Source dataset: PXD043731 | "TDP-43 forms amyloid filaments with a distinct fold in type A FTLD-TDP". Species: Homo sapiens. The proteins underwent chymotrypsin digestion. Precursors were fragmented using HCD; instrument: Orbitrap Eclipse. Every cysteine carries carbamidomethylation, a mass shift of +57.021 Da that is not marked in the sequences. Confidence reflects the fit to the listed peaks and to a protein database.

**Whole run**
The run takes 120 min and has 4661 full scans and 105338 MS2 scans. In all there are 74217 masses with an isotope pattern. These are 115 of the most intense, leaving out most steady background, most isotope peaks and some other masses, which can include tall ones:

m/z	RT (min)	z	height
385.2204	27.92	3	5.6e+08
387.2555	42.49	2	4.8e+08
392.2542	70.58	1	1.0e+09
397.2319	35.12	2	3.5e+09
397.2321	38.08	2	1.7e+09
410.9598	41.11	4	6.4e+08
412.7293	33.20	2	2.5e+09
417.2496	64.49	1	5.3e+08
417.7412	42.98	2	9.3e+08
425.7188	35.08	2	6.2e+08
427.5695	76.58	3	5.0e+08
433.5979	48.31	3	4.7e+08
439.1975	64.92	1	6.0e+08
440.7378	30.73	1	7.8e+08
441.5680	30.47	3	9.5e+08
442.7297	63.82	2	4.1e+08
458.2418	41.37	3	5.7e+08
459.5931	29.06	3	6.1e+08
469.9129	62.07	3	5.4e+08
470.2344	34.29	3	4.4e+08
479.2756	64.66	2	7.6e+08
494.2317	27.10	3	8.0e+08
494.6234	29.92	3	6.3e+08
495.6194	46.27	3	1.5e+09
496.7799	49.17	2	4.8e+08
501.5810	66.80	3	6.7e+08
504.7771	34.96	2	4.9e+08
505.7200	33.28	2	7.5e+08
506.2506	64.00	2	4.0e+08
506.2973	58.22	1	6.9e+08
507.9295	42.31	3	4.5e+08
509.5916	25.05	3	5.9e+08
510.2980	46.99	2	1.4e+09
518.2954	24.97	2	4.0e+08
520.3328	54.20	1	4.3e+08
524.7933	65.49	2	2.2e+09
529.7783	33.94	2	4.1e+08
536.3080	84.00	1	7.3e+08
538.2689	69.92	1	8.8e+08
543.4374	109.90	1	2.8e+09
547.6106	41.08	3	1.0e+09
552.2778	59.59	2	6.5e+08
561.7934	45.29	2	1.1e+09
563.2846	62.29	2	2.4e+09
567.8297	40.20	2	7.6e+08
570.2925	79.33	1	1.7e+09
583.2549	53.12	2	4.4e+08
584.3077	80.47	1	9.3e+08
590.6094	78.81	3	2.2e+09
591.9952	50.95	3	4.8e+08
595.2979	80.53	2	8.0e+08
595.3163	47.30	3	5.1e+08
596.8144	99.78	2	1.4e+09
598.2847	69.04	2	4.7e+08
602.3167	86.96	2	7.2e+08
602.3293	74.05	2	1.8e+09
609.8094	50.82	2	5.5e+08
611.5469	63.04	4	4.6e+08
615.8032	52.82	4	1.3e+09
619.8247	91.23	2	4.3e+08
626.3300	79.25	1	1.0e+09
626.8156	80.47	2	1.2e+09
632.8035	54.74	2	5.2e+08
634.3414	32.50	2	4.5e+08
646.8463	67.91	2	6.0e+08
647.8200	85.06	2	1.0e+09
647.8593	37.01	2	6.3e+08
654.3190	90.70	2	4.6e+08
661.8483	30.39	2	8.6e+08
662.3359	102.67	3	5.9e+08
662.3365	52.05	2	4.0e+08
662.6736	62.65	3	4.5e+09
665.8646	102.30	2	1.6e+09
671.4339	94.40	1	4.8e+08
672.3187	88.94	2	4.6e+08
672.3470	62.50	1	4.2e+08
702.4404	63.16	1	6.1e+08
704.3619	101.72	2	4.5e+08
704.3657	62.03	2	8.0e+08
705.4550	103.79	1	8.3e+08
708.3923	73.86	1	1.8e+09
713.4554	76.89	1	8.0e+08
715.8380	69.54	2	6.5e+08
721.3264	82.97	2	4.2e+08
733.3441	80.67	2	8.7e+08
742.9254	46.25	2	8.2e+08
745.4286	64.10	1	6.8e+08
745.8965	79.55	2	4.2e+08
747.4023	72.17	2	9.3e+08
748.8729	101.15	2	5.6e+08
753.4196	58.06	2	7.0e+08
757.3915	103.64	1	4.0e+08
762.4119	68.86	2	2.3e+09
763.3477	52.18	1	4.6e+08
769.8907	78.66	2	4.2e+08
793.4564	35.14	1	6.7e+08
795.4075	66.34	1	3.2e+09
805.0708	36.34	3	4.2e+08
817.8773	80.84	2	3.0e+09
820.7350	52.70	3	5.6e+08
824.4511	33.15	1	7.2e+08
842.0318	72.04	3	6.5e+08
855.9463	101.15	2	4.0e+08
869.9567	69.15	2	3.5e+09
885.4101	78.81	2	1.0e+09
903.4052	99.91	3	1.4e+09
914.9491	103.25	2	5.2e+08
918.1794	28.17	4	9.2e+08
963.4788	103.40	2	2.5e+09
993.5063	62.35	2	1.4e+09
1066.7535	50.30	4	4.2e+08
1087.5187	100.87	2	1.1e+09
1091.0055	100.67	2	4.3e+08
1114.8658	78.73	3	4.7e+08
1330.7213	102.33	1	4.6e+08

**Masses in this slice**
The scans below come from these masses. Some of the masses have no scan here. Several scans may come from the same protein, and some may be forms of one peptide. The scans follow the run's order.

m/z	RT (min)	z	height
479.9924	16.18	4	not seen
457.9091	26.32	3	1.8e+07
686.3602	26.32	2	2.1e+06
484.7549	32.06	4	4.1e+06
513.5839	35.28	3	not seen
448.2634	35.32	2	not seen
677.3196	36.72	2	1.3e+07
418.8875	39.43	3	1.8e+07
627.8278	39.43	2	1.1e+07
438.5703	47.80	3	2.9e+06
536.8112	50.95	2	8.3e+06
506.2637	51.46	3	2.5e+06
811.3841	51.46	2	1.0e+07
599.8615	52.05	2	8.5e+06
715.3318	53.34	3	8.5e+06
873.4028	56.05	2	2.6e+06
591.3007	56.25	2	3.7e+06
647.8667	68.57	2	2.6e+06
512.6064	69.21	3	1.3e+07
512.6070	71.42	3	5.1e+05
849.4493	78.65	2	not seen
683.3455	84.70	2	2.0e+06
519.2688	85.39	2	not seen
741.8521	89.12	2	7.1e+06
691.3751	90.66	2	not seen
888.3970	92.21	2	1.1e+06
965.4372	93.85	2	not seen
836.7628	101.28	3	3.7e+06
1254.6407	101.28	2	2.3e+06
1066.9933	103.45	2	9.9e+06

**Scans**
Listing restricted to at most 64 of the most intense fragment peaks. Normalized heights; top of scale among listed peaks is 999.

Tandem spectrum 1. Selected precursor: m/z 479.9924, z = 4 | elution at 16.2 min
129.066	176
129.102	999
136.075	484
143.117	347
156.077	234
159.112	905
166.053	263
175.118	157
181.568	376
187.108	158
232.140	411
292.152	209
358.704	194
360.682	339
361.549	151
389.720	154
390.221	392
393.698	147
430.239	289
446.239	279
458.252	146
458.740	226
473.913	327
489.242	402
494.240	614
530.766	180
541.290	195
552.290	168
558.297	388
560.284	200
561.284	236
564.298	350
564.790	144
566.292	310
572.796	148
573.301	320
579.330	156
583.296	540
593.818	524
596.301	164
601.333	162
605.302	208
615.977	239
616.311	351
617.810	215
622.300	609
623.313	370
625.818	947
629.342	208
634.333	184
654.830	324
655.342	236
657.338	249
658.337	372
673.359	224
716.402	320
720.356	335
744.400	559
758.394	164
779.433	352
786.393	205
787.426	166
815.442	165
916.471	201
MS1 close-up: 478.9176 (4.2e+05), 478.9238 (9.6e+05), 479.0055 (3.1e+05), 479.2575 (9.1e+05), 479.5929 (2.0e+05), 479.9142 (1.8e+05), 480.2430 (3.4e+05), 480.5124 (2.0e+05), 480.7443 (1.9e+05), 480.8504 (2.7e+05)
Interpretation: AGGRPPSYAGSPVHHAAER (99%)
From: SRC kinase signaling inhibitor 1 (SRCIN1, Q9C0H9)
Matched peaks: 129.066: b2; 136.075: imm(Y); 175.118: y1; 292.152: y5^2; 360.682: y6^2; 393.698: b8^2; 446.239: y4; 458.740: y8^2; 530.766: y10^2; 566.292: y11^2; 583.296: y5; 615.977: y18^3; 616.311: y18^3+i; 720.356: y6; 758.394: a8; 786.393: b8; 916.471: y8

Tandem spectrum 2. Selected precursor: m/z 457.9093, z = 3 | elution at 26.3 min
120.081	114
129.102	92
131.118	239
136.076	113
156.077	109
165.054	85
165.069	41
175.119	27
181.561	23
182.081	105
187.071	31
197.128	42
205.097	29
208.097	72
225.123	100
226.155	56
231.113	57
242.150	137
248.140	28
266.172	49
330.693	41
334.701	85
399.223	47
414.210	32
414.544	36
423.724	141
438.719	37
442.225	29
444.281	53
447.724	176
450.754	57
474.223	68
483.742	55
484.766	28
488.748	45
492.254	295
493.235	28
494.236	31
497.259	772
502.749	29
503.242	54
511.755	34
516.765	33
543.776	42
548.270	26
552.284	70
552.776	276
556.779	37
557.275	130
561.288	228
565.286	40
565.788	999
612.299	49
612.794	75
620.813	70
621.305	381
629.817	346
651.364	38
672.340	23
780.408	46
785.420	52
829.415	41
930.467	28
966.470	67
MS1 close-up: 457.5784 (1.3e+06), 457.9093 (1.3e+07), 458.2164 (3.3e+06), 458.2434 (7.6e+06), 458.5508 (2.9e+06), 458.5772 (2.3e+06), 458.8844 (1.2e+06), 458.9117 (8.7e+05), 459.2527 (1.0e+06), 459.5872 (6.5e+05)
Interpretation: LQFGEETRRVH (99%)
From: SRC kinase signaling inhibitor 1 (SRCIN1, Q9C0H9)
Matched peaks: 120.081: imm(F); 156.077: y1; 187.071: int. GE; 205.097: int. FG; 225.123: b2-17; 242.150: b2; 334.701: y5^2; 399.223: y6^2; 483.742: y8-17^2; 492.254: y8^2; 556.779: y9-18^2; 557.275: b5-18; 565.788: y9^2; 620.813: y10-18^2; 621.305: y10-17^2; 629.817: y10^2; 651.364: y5-17; 780.408: y6-17; 966.470: y8-17

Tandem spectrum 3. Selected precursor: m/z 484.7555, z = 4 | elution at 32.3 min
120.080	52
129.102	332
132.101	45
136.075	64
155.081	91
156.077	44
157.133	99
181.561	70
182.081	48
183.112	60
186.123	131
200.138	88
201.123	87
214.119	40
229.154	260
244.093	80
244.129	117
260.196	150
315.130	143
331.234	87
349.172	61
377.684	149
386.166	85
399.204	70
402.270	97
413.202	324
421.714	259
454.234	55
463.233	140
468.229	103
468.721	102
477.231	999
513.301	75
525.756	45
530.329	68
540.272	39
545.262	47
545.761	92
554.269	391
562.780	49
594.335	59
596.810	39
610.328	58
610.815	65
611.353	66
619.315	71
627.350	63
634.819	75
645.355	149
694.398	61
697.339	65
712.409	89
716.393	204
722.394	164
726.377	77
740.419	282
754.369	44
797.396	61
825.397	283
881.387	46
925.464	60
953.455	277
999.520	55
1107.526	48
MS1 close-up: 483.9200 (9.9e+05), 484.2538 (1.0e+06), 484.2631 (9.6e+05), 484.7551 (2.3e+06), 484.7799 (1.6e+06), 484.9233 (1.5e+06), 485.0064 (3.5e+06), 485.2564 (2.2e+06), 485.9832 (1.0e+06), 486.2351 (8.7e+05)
Interpretation: SSRHTQGAQPGLADQAAKL (99%)
From: SRC kinase signaling inhibitor 1 (SRCIN1, Q9C0H9)
Matched peaks: 132.101: y1; 155.081: int. PG; 200.138: int. AK; 244.093: int. DQ; 260.196: y2; 315.130: int. ADQ; 331.234: y3; 349.172: b6^2; 377.684: b7^2; 386.166: int. ADQA; 402.270: y4; 413.202: b8^2; 468.229: b4; 468.721: b9-17^2; 477.231: b9^2; 513.301: y5-17; 525.756: b10^2; 530.329: y5; 545.262: b11-18^2; 554.269: b11^2; 610.815: b12^2; 627.350: y6-18; 645.355: y6; 697.339: b6; 716.393: y7; 726.377: y15-17^2; 797.396: a8; 825.397: b8; 925.464: a9; 953.455: b9; 1107.526: b11

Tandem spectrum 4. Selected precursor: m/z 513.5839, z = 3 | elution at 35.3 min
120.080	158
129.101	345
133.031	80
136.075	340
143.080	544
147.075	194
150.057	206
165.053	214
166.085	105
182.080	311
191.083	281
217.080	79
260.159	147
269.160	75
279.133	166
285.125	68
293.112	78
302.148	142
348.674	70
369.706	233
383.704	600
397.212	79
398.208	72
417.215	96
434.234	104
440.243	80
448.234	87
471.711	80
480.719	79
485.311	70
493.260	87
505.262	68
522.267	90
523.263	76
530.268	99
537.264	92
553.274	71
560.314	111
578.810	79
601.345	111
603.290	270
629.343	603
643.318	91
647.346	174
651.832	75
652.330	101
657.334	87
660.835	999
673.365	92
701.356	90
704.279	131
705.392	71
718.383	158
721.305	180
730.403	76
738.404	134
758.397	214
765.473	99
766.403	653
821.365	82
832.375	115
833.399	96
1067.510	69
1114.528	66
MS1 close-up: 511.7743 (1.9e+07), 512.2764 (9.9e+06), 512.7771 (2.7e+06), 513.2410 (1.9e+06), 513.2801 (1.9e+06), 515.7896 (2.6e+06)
Interpretation: SMPRYADASGRNTL (90%)
From: Myotubularin-related protein 5 (SBF1, O95248)
Matched peaks: 136.075: imm(Y); 191.083: a2; 560.314: y5; 603.290: int. PRYAD; 647.346: y6; 651.832: y12-18^2; 652.330: y12-18^2+i; 660.835: y12^2; 701.356: y7-17; 718.383: y7; 821.365: b7; 1067.510: y10

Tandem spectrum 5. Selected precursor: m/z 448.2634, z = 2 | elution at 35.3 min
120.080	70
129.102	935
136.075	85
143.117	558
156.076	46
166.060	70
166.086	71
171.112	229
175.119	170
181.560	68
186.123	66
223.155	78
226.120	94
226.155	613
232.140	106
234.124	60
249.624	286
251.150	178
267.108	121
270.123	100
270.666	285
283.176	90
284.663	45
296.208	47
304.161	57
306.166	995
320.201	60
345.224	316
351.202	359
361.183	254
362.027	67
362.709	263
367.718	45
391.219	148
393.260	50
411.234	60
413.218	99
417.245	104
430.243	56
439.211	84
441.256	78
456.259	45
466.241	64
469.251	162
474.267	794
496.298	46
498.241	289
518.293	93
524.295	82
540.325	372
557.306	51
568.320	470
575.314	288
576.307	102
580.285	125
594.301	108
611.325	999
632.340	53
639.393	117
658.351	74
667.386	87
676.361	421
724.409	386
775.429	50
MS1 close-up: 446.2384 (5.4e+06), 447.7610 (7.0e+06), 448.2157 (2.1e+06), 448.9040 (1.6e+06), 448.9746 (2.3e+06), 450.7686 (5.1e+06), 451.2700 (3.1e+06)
Interpretation: GLLHEGRL as its M+1 isotope (99%)
From: SRC kinase signaling inhibitor 1 (SRCIN1, Q9C0H9)
Matched peaks: 143.117: a2; 171.112: b2; 304.161: b6^2; 306.166: y5^2; 345.224: y3; 362.709: y6^2; 456.259: y4-18; 474.267: y4; 594.301: y5-17; 611.325: y5; 724.409: y6

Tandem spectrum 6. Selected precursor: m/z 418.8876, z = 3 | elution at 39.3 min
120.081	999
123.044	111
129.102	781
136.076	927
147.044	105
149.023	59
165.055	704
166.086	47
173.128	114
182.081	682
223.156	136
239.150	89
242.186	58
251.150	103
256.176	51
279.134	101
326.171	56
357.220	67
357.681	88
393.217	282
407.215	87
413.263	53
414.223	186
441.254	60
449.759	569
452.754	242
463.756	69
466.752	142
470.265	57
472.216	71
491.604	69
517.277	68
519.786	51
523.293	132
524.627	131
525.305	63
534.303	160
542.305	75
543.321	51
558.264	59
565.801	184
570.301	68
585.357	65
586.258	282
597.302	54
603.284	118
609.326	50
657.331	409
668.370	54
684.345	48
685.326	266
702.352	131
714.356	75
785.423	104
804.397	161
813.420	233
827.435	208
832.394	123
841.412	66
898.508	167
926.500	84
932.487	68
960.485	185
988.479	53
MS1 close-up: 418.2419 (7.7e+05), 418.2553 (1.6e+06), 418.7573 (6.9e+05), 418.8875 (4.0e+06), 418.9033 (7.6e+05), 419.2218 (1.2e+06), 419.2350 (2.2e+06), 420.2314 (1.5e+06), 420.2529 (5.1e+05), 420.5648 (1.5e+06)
Interpretation: IKDEARNVFY (98%)
From: SRC kinase signaling inhibitor 1 (SRCIN1, Q9C0H9)
Matched peaks: 120.081: imm(F); 136.076: imm(Y); 182.081: y1; 242.186: b2; 414.223: b7^2; 441.254: int. ARNV; 463.756: b8^2; 472.216: int. DEAR; 827.435: b7; 898.508: a8; 926.500: b8

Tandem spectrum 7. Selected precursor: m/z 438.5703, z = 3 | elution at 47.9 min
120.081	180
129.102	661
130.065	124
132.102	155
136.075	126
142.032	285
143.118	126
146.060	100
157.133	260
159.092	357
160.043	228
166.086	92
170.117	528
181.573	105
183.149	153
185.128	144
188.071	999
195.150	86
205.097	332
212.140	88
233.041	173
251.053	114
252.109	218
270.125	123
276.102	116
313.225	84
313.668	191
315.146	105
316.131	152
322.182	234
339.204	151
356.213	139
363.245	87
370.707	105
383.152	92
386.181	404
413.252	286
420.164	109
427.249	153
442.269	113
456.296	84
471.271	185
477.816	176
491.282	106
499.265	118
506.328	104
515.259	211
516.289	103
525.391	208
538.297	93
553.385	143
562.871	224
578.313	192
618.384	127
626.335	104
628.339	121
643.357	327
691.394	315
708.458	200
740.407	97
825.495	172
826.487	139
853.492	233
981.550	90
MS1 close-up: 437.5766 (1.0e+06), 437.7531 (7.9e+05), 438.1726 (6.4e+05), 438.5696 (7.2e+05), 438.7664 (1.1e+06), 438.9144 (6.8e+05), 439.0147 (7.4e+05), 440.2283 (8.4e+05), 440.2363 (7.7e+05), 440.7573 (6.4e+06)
Interpretation: KGVRSDPLQQW (99%)
From: Myotubularin-related protein 5 (SBF1, O95248)
Matched peaks: 159.092: imm(W); 205.097: y1; 313.668: b6-17^2; 315.146: y2-18; 316.131: y2-17; 322.182: b6^2; 339.204: int. PLQ; 370.707: b7^2; 427.249: b8^2; 491.282: b9^2; 515.259: y8^2; 643.357: b6; 740.407: b7; 825.495: a8; 853.492: b8; 981.550: b9

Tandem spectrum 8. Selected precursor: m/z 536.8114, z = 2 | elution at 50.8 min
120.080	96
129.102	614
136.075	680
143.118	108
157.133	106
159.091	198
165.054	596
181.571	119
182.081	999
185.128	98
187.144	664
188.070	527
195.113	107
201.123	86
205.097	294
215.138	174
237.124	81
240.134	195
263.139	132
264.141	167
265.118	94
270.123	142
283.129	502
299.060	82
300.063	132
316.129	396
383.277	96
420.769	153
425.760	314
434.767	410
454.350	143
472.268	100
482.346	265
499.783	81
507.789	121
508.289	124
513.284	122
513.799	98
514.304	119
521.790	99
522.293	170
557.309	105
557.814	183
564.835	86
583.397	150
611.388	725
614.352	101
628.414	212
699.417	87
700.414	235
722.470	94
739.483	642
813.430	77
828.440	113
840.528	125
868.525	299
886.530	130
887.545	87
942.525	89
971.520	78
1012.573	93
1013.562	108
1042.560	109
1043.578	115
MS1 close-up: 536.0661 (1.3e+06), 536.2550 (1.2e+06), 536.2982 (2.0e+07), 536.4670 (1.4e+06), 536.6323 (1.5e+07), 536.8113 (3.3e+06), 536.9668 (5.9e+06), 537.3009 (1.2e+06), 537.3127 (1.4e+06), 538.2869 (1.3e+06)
Interpretation: RLLVEKEW (99%)
From: Myotubularin-related protein 5 (SBF1, O95248)
Matched peaks: 159.091: imm(W); 205.097: y1; 316.129: y2-18; 383.277: b3; 425.760: b7-18^2; 434.767: b7^2; 454.350: a4; 482.346: b4; 583.397: a5; 611.388: b5; 739.483: b6; 840.528: a7; 868.525: b7

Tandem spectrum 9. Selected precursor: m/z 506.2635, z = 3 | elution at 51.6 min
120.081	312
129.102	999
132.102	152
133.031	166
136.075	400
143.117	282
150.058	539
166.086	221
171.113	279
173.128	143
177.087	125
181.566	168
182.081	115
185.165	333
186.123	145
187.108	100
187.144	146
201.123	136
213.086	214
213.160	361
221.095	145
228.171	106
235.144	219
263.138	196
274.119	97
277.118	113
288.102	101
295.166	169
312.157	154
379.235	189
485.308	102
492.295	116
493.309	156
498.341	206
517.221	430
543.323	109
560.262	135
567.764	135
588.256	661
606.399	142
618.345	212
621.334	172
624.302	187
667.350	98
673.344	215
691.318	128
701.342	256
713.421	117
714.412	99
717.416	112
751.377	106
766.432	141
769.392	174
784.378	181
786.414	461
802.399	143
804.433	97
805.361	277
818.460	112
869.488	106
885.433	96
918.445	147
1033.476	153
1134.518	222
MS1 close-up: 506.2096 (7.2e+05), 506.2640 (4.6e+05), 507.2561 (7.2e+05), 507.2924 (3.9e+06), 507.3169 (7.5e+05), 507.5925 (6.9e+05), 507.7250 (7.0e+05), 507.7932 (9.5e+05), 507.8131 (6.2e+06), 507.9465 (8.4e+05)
Interpretation: VAVLTDINSERHY (99%)
From: Myotubularin-related protein 5 (SBF1, O95248)
Matched peaks: 136.075: imm(Y); 143.117: a2; 171.113: b2; 182.081: y1; 567.764: y9^2; 624.302: y10^2; 691.318: y5; 805.361: y6; 918.445: y7; 1033.476: y8; 1134.518: y9

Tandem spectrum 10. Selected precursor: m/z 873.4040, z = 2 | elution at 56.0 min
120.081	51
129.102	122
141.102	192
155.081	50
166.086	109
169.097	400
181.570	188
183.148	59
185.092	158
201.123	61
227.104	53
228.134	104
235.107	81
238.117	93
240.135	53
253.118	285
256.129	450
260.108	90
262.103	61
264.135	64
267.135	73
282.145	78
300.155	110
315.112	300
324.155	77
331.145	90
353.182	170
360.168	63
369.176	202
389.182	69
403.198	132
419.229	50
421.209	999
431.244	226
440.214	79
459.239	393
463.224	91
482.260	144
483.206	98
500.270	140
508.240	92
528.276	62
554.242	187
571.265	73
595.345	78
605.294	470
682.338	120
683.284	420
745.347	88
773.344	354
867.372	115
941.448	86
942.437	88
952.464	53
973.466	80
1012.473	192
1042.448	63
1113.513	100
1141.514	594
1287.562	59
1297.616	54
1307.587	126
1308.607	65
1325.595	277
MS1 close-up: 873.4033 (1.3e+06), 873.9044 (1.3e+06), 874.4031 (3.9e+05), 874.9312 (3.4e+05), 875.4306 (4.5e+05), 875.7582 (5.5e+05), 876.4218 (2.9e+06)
Interpretation: KACVPGCPAAEPSPASF (99%)
From: Myotubularin-related protein 5 (SBF1, O95248)
Matched peaks: 120.081: imm(F); 141.102: int. PA-28; 155.081: int. PG; 166.086: y1; 169.097: int. PA; 185.092: int. PS; 227.104: int. EP; 235.107: y2-18; 238.117: int. SPA-18; 240.135: int. PAA; 253.118: y2; 256.129: int. SPA; 260.108: int. CV; 264.135: int. PSP-18; 282.145: int. PSP; 315.112: int. PGC; 324.155: y3; 331.145: int. ACV; 353.182: int. PSPA; 360.168: b3; 369.176: int. PAAE; 403.198: y4-18; 421.209: y4; 431.244: a4; 440.214: int. PSPAS; 459.239: b4; 508.240: y5; 554.242: int. PGCPAA; 571.265: b11^2; 605.294: y6; 745.347: a7; 773.344: b7; 973.466: y10; 1012.473: b10; 1113.513: a11; 1141.514: b11; 1287.562: y13; 1307.587: b13-18; 1325.595: b13

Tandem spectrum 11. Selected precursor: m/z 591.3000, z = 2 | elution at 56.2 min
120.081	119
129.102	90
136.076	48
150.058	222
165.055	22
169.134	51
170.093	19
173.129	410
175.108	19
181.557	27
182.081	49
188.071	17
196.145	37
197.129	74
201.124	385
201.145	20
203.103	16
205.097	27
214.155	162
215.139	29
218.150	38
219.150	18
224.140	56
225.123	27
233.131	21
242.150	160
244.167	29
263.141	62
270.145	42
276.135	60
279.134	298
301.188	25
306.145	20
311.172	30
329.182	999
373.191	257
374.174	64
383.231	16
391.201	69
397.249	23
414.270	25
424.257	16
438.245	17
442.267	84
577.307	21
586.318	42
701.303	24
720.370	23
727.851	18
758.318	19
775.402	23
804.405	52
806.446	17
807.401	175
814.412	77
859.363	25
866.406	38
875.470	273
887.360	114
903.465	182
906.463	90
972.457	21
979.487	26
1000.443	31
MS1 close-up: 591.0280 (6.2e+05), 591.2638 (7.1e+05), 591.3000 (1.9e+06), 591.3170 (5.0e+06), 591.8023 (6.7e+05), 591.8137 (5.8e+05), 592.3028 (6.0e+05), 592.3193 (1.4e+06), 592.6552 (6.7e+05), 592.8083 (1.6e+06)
Interpretation: AGFVSERGVPY (95%)
From: Myotubularin-related protein 5 (SBF1, O95248)
Matched peaks: 120.081: imm(F); 136.076: imm(Y); 182.081: y1; 276.135: b3; 279.134: y2; 720.370: y6; 804.405: b8; 807.401: y7; 875.470: a9; 903.465: b9; 906.463: y8

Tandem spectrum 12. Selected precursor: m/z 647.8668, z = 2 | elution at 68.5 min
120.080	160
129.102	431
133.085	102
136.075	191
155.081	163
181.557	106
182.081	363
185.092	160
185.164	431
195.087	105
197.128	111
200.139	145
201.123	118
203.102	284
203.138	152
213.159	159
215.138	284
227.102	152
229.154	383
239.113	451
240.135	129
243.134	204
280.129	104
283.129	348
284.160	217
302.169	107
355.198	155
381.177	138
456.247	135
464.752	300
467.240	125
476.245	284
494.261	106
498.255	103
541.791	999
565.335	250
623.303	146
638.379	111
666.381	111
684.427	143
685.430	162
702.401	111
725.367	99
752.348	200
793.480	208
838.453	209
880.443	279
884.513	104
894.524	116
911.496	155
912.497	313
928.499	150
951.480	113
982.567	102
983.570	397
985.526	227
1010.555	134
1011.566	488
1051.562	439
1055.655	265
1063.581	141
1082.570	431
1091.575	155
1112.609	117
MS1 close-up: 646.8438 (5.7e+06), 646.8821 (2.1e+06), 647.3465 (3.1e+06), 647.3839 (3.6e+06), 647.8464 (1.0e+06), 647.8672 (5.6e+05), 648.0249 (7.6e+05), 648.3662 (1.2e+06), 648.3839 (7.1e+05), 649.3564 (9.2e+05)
Interpretation: LVPGPELEEKAL (80%); alternatively PGPELEEKALVL (5%)
The fragments do not clearly separate these candidates.
From: SRC kinase signaling inhibitor 1 (SRCIN1, Q9C0H9), if the peptide is right
Matched peaks, taking the likeliest candidate: 185.164: a2; 203.138: y2; 213.159: b2; 381.177: int. PGPE; 464.752: y8^2; 494.261: int. PGPEL; 541.791: y10^2; 623.303: int. PGPELE; 702.401: y6; 928.499: y8; 985.526: y9; 1082.570: y10

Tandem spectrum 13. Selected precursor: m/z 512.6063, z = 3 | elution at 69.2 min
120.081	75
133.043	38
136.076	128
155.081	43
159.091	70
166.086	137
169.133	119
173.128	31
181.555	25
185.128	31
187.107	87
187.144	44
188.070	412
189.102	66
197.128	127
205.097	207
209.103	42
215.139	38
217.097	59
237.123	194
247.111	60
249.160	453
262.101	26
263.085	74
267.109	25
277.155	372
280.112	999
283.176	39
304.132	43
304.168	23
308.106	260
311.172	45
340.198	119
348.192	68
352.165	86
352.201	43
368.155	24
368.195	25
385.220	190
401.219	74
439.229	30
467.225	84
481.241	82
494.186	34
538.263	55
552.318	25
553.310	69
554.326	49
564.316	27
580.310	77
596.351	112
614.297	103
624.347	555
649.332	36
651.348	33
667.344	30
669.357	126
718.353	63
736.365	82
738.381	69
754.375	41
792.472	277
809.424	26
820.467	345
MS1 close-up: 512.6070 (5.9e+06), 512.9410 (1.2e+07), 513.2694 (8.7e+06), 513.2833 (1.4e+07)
Interpretation: ITHEVSSLDTLHAL (90%)
From: SRC kinase signaling inhibitor 1 (SRCIN1, Q9C0H9)
Matched peaks: 185.128: y2-18; 187.144: a2; 197.128: b2-18; 215.139: b2; 340.198: y3; 352.201: b3; 481.241: b4; 552.318: a5; 554.326: y5; 580.310: b5; 649.332: b6-18; 651.348: y6-18; 667.344: b6; 669.357: y6; 736.365: b7-18; 754.375: b7

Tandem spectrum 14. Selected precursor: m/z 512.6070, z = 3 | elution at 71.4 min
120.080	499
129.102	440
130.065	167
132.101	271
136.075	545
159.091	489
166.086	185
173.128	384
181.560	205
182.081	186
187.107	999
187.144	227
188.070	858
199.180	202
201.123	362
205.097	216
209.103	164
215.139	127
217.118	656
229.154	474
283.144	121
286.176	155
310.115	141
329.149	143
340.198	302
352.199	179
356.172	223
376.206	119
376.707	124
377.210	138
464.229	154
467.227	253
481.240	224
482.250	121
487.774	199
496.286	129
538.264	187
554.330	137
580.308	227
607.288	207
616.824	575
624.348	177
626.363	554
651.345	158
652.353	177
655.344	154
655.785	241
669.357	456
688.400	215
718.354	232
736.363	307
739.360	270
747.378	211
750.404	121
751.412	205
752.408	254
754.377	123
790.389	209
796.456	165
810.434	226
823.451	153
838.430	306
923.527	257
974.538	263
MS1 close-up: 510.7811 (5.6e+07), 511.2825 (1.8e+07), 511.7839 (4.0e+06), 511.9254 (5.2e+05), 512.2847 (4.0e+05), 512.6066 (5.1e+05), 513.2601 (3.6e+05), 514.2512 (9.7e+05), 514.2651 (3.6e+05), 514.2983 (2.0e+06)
The same precursor as scan 13, but 2 min later. Shared peaks include that scan's b2, b3, b4, b5, b7, y3, y5 and y6.
Interpretation: ITHEVSSLDTLHAL (99%)
From: SRC kinase signaling inhibitor 1 (SRCIN1, Q9C0H9)
Matched peaks: 132.101: y1; 187.144: a2; 215.139: b2; 340.198: y3; 352.199: b3; 481.240: b4; 554.330: y5; 580.308: b5; 651.345: y6-18; 669.357: y6; 736.363: b7-18; 754.377: b7

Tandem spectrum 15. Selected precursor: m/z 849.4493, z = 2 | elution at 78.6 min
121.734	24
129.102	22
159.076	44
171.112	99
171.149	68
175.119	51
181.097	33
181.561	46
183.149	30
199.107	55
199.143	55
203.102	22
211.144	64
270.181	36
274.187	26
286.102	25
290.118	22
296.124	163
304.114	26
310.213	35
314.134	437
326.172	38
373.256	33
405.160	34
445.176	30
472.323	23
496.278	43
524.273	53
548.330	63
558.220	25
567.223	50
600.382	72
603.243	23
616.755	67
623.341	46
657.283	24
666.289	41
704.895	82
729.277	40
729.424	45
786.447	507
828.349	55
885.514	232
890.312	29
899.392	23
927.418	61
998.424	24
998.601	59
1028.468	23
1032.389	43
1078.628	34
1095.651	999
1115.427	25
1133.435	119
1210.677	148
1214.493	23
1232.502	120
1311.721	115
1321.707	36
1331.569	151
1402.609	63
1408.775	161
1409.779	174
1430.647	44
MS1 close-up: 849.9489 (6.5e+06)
Interpretation: TGMPTDPLVGEQVVVR (99%)
From: Myotubularin-related protein 5 (SBF1, O95248)
Matched peaks: 159.076: b2; 171.112: int. PT-28; 171.149: int. VV-28; 175.119: y1; 181.097: int. PT-18; 183.149: int. PL-28; 199.107: int. PT; 199.143: int. VV; 211.144: int. PL; 270.181: int. LVG; 274.187: y2; 290.118: b3; 296.124: int. PTD-18; 310.213: int. PLV; 314.134: int. PTD; 326.172: int. DPL; 373.256: y3; 445.176: int. MPTD; 472.323: y4; 496.278: int. PLVGE; 524.273: int. PTDPL; 548.330: y10^2; 600.382: y5; 603.243: b6; 623.341: int. PTDPLV; 704.895: y13^2; 729.424: y6; 786.447: y7; 885.514: y8; 998.601: y9; 1078.628: y10-17; 1095.651: y10; 1210.677: y11; 1311.721: y12; 1408.775: y13; 1409.779: y13+i

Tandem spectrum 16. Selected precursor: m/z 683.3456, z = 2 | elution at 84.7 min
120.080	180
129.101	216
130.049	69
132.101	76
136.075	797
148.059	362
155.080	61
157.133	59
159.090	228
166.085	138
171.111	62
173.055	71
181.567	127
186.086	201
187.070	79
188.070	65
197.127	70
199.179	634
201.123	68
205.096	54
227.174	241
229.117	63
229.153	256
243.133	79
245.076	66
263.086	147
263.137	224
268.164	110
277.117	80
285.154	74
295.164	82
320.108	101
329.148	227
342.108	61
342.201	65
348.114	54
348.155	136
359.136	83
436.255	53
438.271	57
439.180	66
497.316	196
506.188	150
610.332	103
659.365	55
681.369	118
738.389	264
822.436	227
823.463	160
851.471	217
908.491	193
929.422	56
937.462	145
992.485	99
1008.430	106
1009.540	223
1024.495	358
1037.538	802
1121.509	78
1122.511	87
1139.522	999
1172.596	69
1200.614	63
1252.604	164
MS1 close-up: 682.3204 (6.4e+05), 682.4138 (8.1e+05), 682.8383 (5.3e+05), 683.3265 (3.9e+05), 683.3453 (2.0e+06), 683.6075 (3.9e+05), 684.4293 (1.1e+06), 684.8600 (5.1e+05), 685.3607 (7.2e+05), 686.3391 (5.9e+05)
Interpretation: LLDSDYERIEL (99%)
From: Myotubularin-related protein 5 (SBF1, O95248)
Matched peaks: 132.101: y1; 136.075: imm(Y); 199.179: a2; 227.174: b2; 243.133: y2-18; 342.201: b3; 659.365: y5; 822.436: y6; 937.462: y7; 1024.495: y8; 1121.509: y9-18; 1122.511: y9-17; 1139.522: y9; 1252.604: y10

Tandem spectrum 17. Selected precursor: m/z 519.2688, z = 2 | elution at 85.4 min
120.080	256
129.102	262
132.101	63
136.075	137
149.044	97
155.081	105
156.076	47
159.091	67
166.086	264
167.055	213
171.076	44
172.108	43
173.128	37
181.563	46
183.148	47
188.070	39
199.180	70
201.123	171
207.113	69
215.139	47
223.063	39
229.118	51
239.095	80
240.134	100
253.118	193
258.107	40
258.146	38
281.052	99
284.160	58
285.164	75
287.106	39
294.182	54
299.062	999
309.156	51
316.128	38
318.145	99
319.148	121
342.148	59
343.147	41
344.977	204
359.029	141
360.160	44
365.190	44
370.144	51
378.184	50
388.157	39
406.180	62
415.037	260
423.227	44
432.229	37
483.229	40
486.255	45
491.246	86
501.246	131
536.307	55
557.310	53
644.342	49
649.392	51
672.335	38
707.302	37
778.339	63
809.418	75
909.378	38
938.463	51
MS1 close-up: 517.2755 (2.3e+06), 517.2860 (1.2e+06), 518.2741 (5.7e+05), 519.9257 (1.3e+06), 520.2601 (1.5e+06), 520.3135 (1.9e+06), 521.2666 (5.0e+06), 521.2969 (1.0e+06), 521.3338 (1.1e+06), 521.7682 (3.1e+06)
Interpretation: VEKEWLSF (60%); alternatively VEKEWISF (35%)
Mass alone cannot separate the I and L versions.
From: Myotubularin-related protein 5 (SBF1, O95248) (or a close relative)
Matched peaks, taking the likeliest candidate: 120.080: imm(F); 159.091: imm(W); 166.086: y1; 201.123: a2; 229.118: b2; 253.118: y2; 486.255: b4; 644.342: a5; 672.335: b5; 809.418: y6; 938.463: y7

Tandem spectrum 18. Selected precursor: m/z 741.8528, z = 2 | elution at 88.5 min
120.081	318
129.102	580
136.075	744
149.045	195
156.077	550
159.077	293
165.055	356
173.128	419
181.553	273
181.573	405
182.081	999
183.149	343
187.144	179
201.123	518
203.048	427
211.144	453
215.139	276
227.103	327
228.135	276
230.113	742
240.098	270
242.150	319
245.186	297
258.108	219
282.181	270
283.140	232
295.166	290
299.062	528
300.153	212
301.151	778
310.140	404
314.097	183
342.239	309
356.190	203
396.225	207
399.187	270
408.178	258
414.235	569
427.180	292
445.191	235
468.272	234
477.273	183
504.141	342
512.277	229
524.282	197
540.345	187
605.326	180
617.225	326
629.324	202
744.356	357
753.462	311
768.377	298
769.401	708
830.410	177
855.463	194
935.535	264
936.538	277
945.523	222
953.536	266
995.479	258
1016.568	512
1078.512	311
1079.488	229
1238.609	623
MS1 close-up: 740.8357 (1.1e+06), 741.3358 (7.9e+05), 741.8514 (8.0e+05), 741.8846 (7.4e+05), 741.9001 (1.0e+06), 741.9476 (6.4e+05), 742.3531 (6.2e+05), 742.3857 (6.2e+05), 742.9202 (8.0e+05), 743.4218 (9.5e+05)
Interpretation: SAAALQSDLEDSLY (99%)
From: SRC kinase signaling inhibitor 1 (SRCIN1, Q9C0H9)
Matched peaks: 136.075: imm(Y); 159.077: b2; 182.081: y1; 230.113: b3; 283.140: b4-18; 295.166: y2; 301.151: b4; 396.225: b5-18; 414.235: b5; 445.191: int. SDLE; 524.282: b6-18; 629.324: b7; 744.356: b8

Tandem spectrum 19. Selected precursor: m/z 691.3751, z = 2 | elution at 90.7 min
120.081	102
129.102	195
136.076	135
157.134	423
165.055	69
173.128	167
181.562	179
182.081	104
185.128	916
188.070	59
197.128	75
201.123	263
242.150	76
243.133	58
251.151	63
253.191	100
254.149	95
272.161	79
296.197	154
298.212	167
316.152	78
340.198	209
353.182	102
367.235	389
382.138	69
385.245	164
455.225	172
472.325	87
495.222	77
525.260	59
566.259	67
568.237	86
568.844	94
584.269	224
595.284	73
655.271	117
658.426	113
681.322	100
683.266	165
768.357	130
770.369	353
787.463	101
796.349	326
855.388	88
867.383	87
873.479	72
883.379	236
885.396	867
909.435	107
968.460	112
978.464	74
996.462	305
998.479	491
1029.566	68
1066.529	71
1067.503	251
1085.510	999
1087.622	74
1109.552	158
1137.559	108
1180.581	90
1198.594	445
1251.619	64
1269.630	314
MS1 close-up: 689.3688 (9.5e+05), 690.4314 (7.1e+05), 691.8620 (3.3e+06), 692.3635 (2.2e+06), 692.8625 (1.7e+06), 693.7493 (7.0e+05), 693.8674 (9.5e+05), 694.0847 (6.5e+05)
Interpretation: [Gln->pyro-Glu]-QLQNQESVRALL (90%)
From: SRC kinase signaling inhibitor 1 (SRCIN1, Q9C0H9)
Matched peaks: 197.128: a2; 298.212: y3-18; 353.182: b3; 472.325: y4; 525.260: b9-17^2; 595.284: b5; 658.426: y6; 787.463: y7; 1029.566: y9; 1066.529: b9; 1137.559: b10

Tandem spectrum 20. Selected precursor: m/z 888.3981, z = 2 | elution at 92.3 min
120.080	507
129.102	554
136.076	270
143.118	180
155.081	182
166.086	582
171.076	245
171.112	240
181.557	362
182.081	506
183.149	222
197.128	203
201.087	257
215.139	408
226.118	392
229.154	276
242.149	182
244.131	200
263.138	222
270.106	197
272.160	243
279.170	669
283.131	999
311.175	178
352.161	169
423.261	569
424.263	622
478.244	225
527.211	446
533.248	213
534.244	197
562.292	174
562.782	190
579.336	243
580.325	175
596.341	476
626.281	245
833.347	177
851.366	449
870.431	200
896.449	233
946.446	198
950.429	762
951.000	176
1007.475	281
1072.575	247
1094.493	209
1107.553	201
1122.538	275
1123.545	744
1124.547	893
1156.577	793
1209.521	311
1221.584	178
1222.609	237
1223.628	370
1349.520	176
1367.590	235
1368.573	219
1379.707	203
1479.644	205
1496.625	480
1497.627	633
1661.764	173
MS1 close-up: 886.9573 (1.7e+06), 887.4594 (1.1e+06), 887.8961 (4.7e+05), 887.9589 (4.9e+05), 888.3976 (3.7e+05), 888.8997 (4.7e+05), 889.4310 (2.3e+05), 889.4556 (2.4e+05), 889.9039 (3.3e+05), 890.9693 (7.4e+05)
Interpretation: KMAFDEEVGSDSAELF as its M+1 isotope (99%)
From: Myotubularin-related protein 5 (SBF1, O95248)
Matched peaks: 120.080: imm(F); 166.086: y1; 226.118: int. VGS-18; 244.131: int. VGS; 279.170: y2; 478.244: b4; 833.347: b7-18; 851.366: b7; 950.429: b8; 1094.493: b10; 1209.521: b11; 1367.590: b13; 1496.625: b14; 1497.627: y14-18

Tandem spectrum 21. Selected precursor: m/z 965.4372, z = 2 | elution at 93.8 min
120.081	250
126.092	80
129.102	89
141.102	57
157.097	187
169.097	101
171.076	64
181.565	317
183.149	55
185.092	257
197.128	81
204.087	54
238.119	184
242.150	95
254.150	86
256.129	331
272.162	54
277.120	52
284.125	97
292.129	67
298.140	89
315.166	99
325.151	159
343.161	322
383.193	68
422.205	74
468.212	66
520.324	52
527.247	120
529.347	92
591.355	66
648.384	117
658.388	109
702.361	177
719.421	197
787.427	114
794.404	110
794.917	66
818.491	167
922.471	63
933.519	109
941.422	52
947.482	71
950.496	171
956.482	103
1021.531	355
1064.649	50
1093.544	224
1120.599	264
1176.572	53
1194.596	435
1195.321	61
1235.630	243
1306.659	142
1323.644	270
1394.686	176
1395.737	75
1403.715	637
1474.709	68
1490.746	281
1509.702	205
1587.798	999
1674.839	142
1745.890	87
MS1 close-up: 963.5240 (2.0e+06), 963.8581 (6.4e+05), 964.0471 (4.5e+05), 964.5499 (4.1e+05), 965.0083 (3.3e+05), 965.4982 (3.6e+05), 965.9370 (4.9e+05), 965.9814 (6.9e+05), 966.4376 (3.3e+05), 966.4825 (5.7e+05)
Interpretation: SGFEDAETCDVAGAVVRF (99%)
From: Myotubularin-related protein 5 (SBF1, O95248)
Matched peaks: 120.081: imm(F); 292.129: b3; 343.161: int. DVAG; 520.324: y4; 591.355: y5; 648.384: y6; 719.421: y7; 818.491: y8; 933.519: y9; 1093.544: y10; 1176.572: y11-18; 1194.596: y11; 1323.644: y12; 1394.686: y13; 1509.702: y14

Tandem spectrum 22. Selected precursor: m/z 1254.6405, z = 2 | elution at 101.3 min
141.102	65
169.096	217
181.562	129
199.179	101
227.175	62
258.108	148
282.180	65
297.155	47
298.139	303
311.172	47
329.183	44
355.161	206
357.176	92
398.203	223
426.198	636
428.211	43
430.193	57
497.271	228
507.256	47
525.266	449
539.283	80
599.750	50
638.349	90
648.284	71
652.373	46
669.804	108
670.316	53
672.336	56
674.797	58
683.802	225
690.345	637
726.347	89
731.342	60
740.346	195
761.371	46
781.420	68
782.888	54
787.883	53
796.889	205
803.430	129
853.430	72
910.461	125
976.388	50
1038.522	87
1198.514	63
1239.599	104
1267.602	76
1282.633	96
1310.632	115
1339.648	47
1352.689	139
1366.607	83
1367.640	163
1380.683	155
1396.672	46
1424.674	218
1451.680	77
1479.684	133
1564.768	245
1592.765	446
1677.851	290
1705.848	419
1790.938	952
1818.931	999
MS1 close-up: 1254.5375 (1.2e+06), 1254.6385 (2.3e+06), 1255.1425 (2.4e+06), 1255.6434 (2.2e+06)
Interpretation: LLPDGREEGAGGSAGGPALLPAEGAVF (99%)
From: Myotubularin-related protein 5 (SBF1, O95248)
Matched peaks: 199.179: a2; 227.175: b2; 258.108: int. EGA; 282.180: int. PAL; 298.139: int. PAE; 355.161: int. PAEG; 357.176: int. EGAV; 426.198: int. PAEGA; 525.266: int. PAEGAV; 652.373: b6; 672.336: y7-18; 690.345: y7; 761.371: b17^2; 781.420: b7; 787.883: b18-18^2; 796.889: b18^2; 803.430: y8; 853.430: b19^2; 910.461: b8; 1038.522: b10; 1239.599: b13; 1282.633: a14; 1310.632: b14; 1367.640: b15; 1396.672: a16; 1424.674: b16; 1564.768: a18; 1592.765: b18; 1677.851: a19; 1705.848: b19; 1790.938: a20; 1818.931: b20

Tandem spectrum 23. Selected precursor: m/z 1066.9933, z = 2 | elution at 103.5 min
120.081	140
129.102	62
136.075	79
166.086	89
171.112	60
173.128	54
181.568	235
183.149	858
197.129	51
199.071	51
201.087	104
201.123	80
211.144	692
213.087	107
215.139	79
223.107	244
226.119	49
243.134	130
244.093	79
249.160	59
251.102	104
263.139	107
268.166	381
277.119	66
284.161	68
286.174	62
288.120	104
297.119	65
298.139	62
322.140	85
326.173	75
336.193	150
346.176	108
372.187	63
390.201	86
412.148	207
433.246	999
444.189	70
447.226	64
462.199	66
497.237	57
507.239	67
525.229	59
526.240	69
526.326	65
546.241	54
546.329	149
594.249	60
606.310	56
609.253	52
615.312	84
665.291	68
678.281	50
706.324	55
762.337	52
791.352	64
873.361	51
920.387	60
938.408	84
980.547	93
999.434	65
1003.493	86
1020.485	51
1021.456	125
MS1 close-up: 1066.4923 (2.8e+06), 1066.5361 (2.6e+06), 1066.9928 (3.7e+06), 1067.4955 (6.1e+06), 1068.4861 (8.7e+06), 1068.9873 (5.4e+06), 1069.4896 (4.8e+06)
Interpretation: SYASAESLETMSEAELPLGF as its M+1 isotope (90%)
From: SRC kinase signaling inhibitor 1 (SRCIN1, Q9C0H9)
Matched peaks: 120.081: imm(F); 136.075: imm(Y); 166.086: y1; 223.107: y2; 251.102: b2; 268.166: int. PLG; 288.120: int. SAE; 322.140: b3; 336.193: y3; 433.246: y4; 462.199: b5-18; 546.329: y5; 609.253: b6; 678.281: b7-18; 791.352: b8-18; 938.408: b9; 1021.456: b10-18

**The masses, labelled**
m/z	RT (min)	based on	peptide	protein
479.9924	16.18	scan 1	AGGRPPSYAGSPVHHAAER	SRCIN1
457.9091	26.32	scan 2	LQFGEETRRVH	SRCIN1
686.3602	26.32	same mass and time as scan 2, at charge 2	LQFGEETRRVH	SRCIN1
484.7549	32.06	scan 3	SSRHTQGAQPGLADQAAKL	SRCIN1
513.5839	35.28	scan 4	SMPRYADASGRNTL	SBF1
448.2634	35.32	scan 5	GLLHEGRL as its M+1 isotope	SRCIN1
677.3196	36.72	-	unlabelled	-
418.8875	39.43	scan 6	IKDEARNVFY	SRCIN1
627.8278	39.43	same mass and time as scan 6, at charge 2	IKDEARNVFY	SRCIN1
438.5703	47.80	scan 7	KGVRSDPLQQW	SBF1
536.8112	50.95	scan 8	RLLVEKEW	SBF1
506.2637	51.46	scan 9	VAVLTDINSERHY	SBF1
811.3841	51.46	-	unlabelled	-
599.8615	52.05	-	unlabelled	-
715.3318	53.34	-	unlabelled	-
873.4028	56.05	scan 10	KACVPGCPAAEPSPASF	SBF1
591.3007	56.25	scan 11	AGFVSERGVPY	SBF1
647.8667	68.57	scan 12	LVPGPELEEKAL (uncertain)	SRCIN1, if the peptide is right
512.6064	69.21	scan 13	ITHEVSSLDTLHAL	SRCIN1
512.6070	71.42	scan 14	ITHEVSSLDTLHAL	SRCIN1
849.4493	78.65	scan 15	TGMPTDPLVGEQVVVR	SBF1
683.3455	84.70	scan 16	LLDSDYERIEL	SBF1
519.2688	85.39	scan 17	VEKEWLSF (I or L uncertain)	SBF1 (or a close relative)
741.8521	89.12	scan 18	SAAALQSDLEDSLY	SRCIN1
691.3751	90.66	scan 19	[Gln->pyro-Glu]-QLQNQESVRALL	SRCIN1
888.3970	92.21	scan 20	KMAFDEEVGSDSAELF as its M+1 isotope	SBF1
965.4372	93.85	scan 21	SGFEDAETCDVAGAVVRF	SBF1
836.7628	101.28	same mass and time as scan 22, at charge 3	LLPDGREEGAGGSAGGPALLPAEGAVF	SBF1
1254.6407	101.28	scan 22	LLPDGREEGAGGSAGGPALLPAEGAVF	SBF1
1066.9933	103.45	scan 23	SYASAESLETMSEAELPLGF as its M+1 isotope	SRCIN1

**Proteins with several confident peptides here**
- Scans 1, 2, 3, 5, 6, 13, 14, 18, 19 and 23: 9 peptides of SRC kinase signaling inhibitor 1 (SRCIN1, Q9C0H9). These scans cover residues 118-156, 185-209, 232-241, 333-351, 401-408, 439-452 and 675-686 of its 1183 residues. Scan 12 may belong here too.
- Scans 4, 7, 8, 9, 10, 11, 15, 16, 17, 20, 21 and 22: 12 peptides of Myotubularin-related protein 5 (SBF1, O95248). These scans cover residues 67-79, 427-437, 813-830, 905-931, 940-955, 993-1008, 1252-1265, 1337-1347, 1369-1385, 1451-1461 and 1525-1535 of its 1868 residues. 1 of the peptides could also come from a close relative.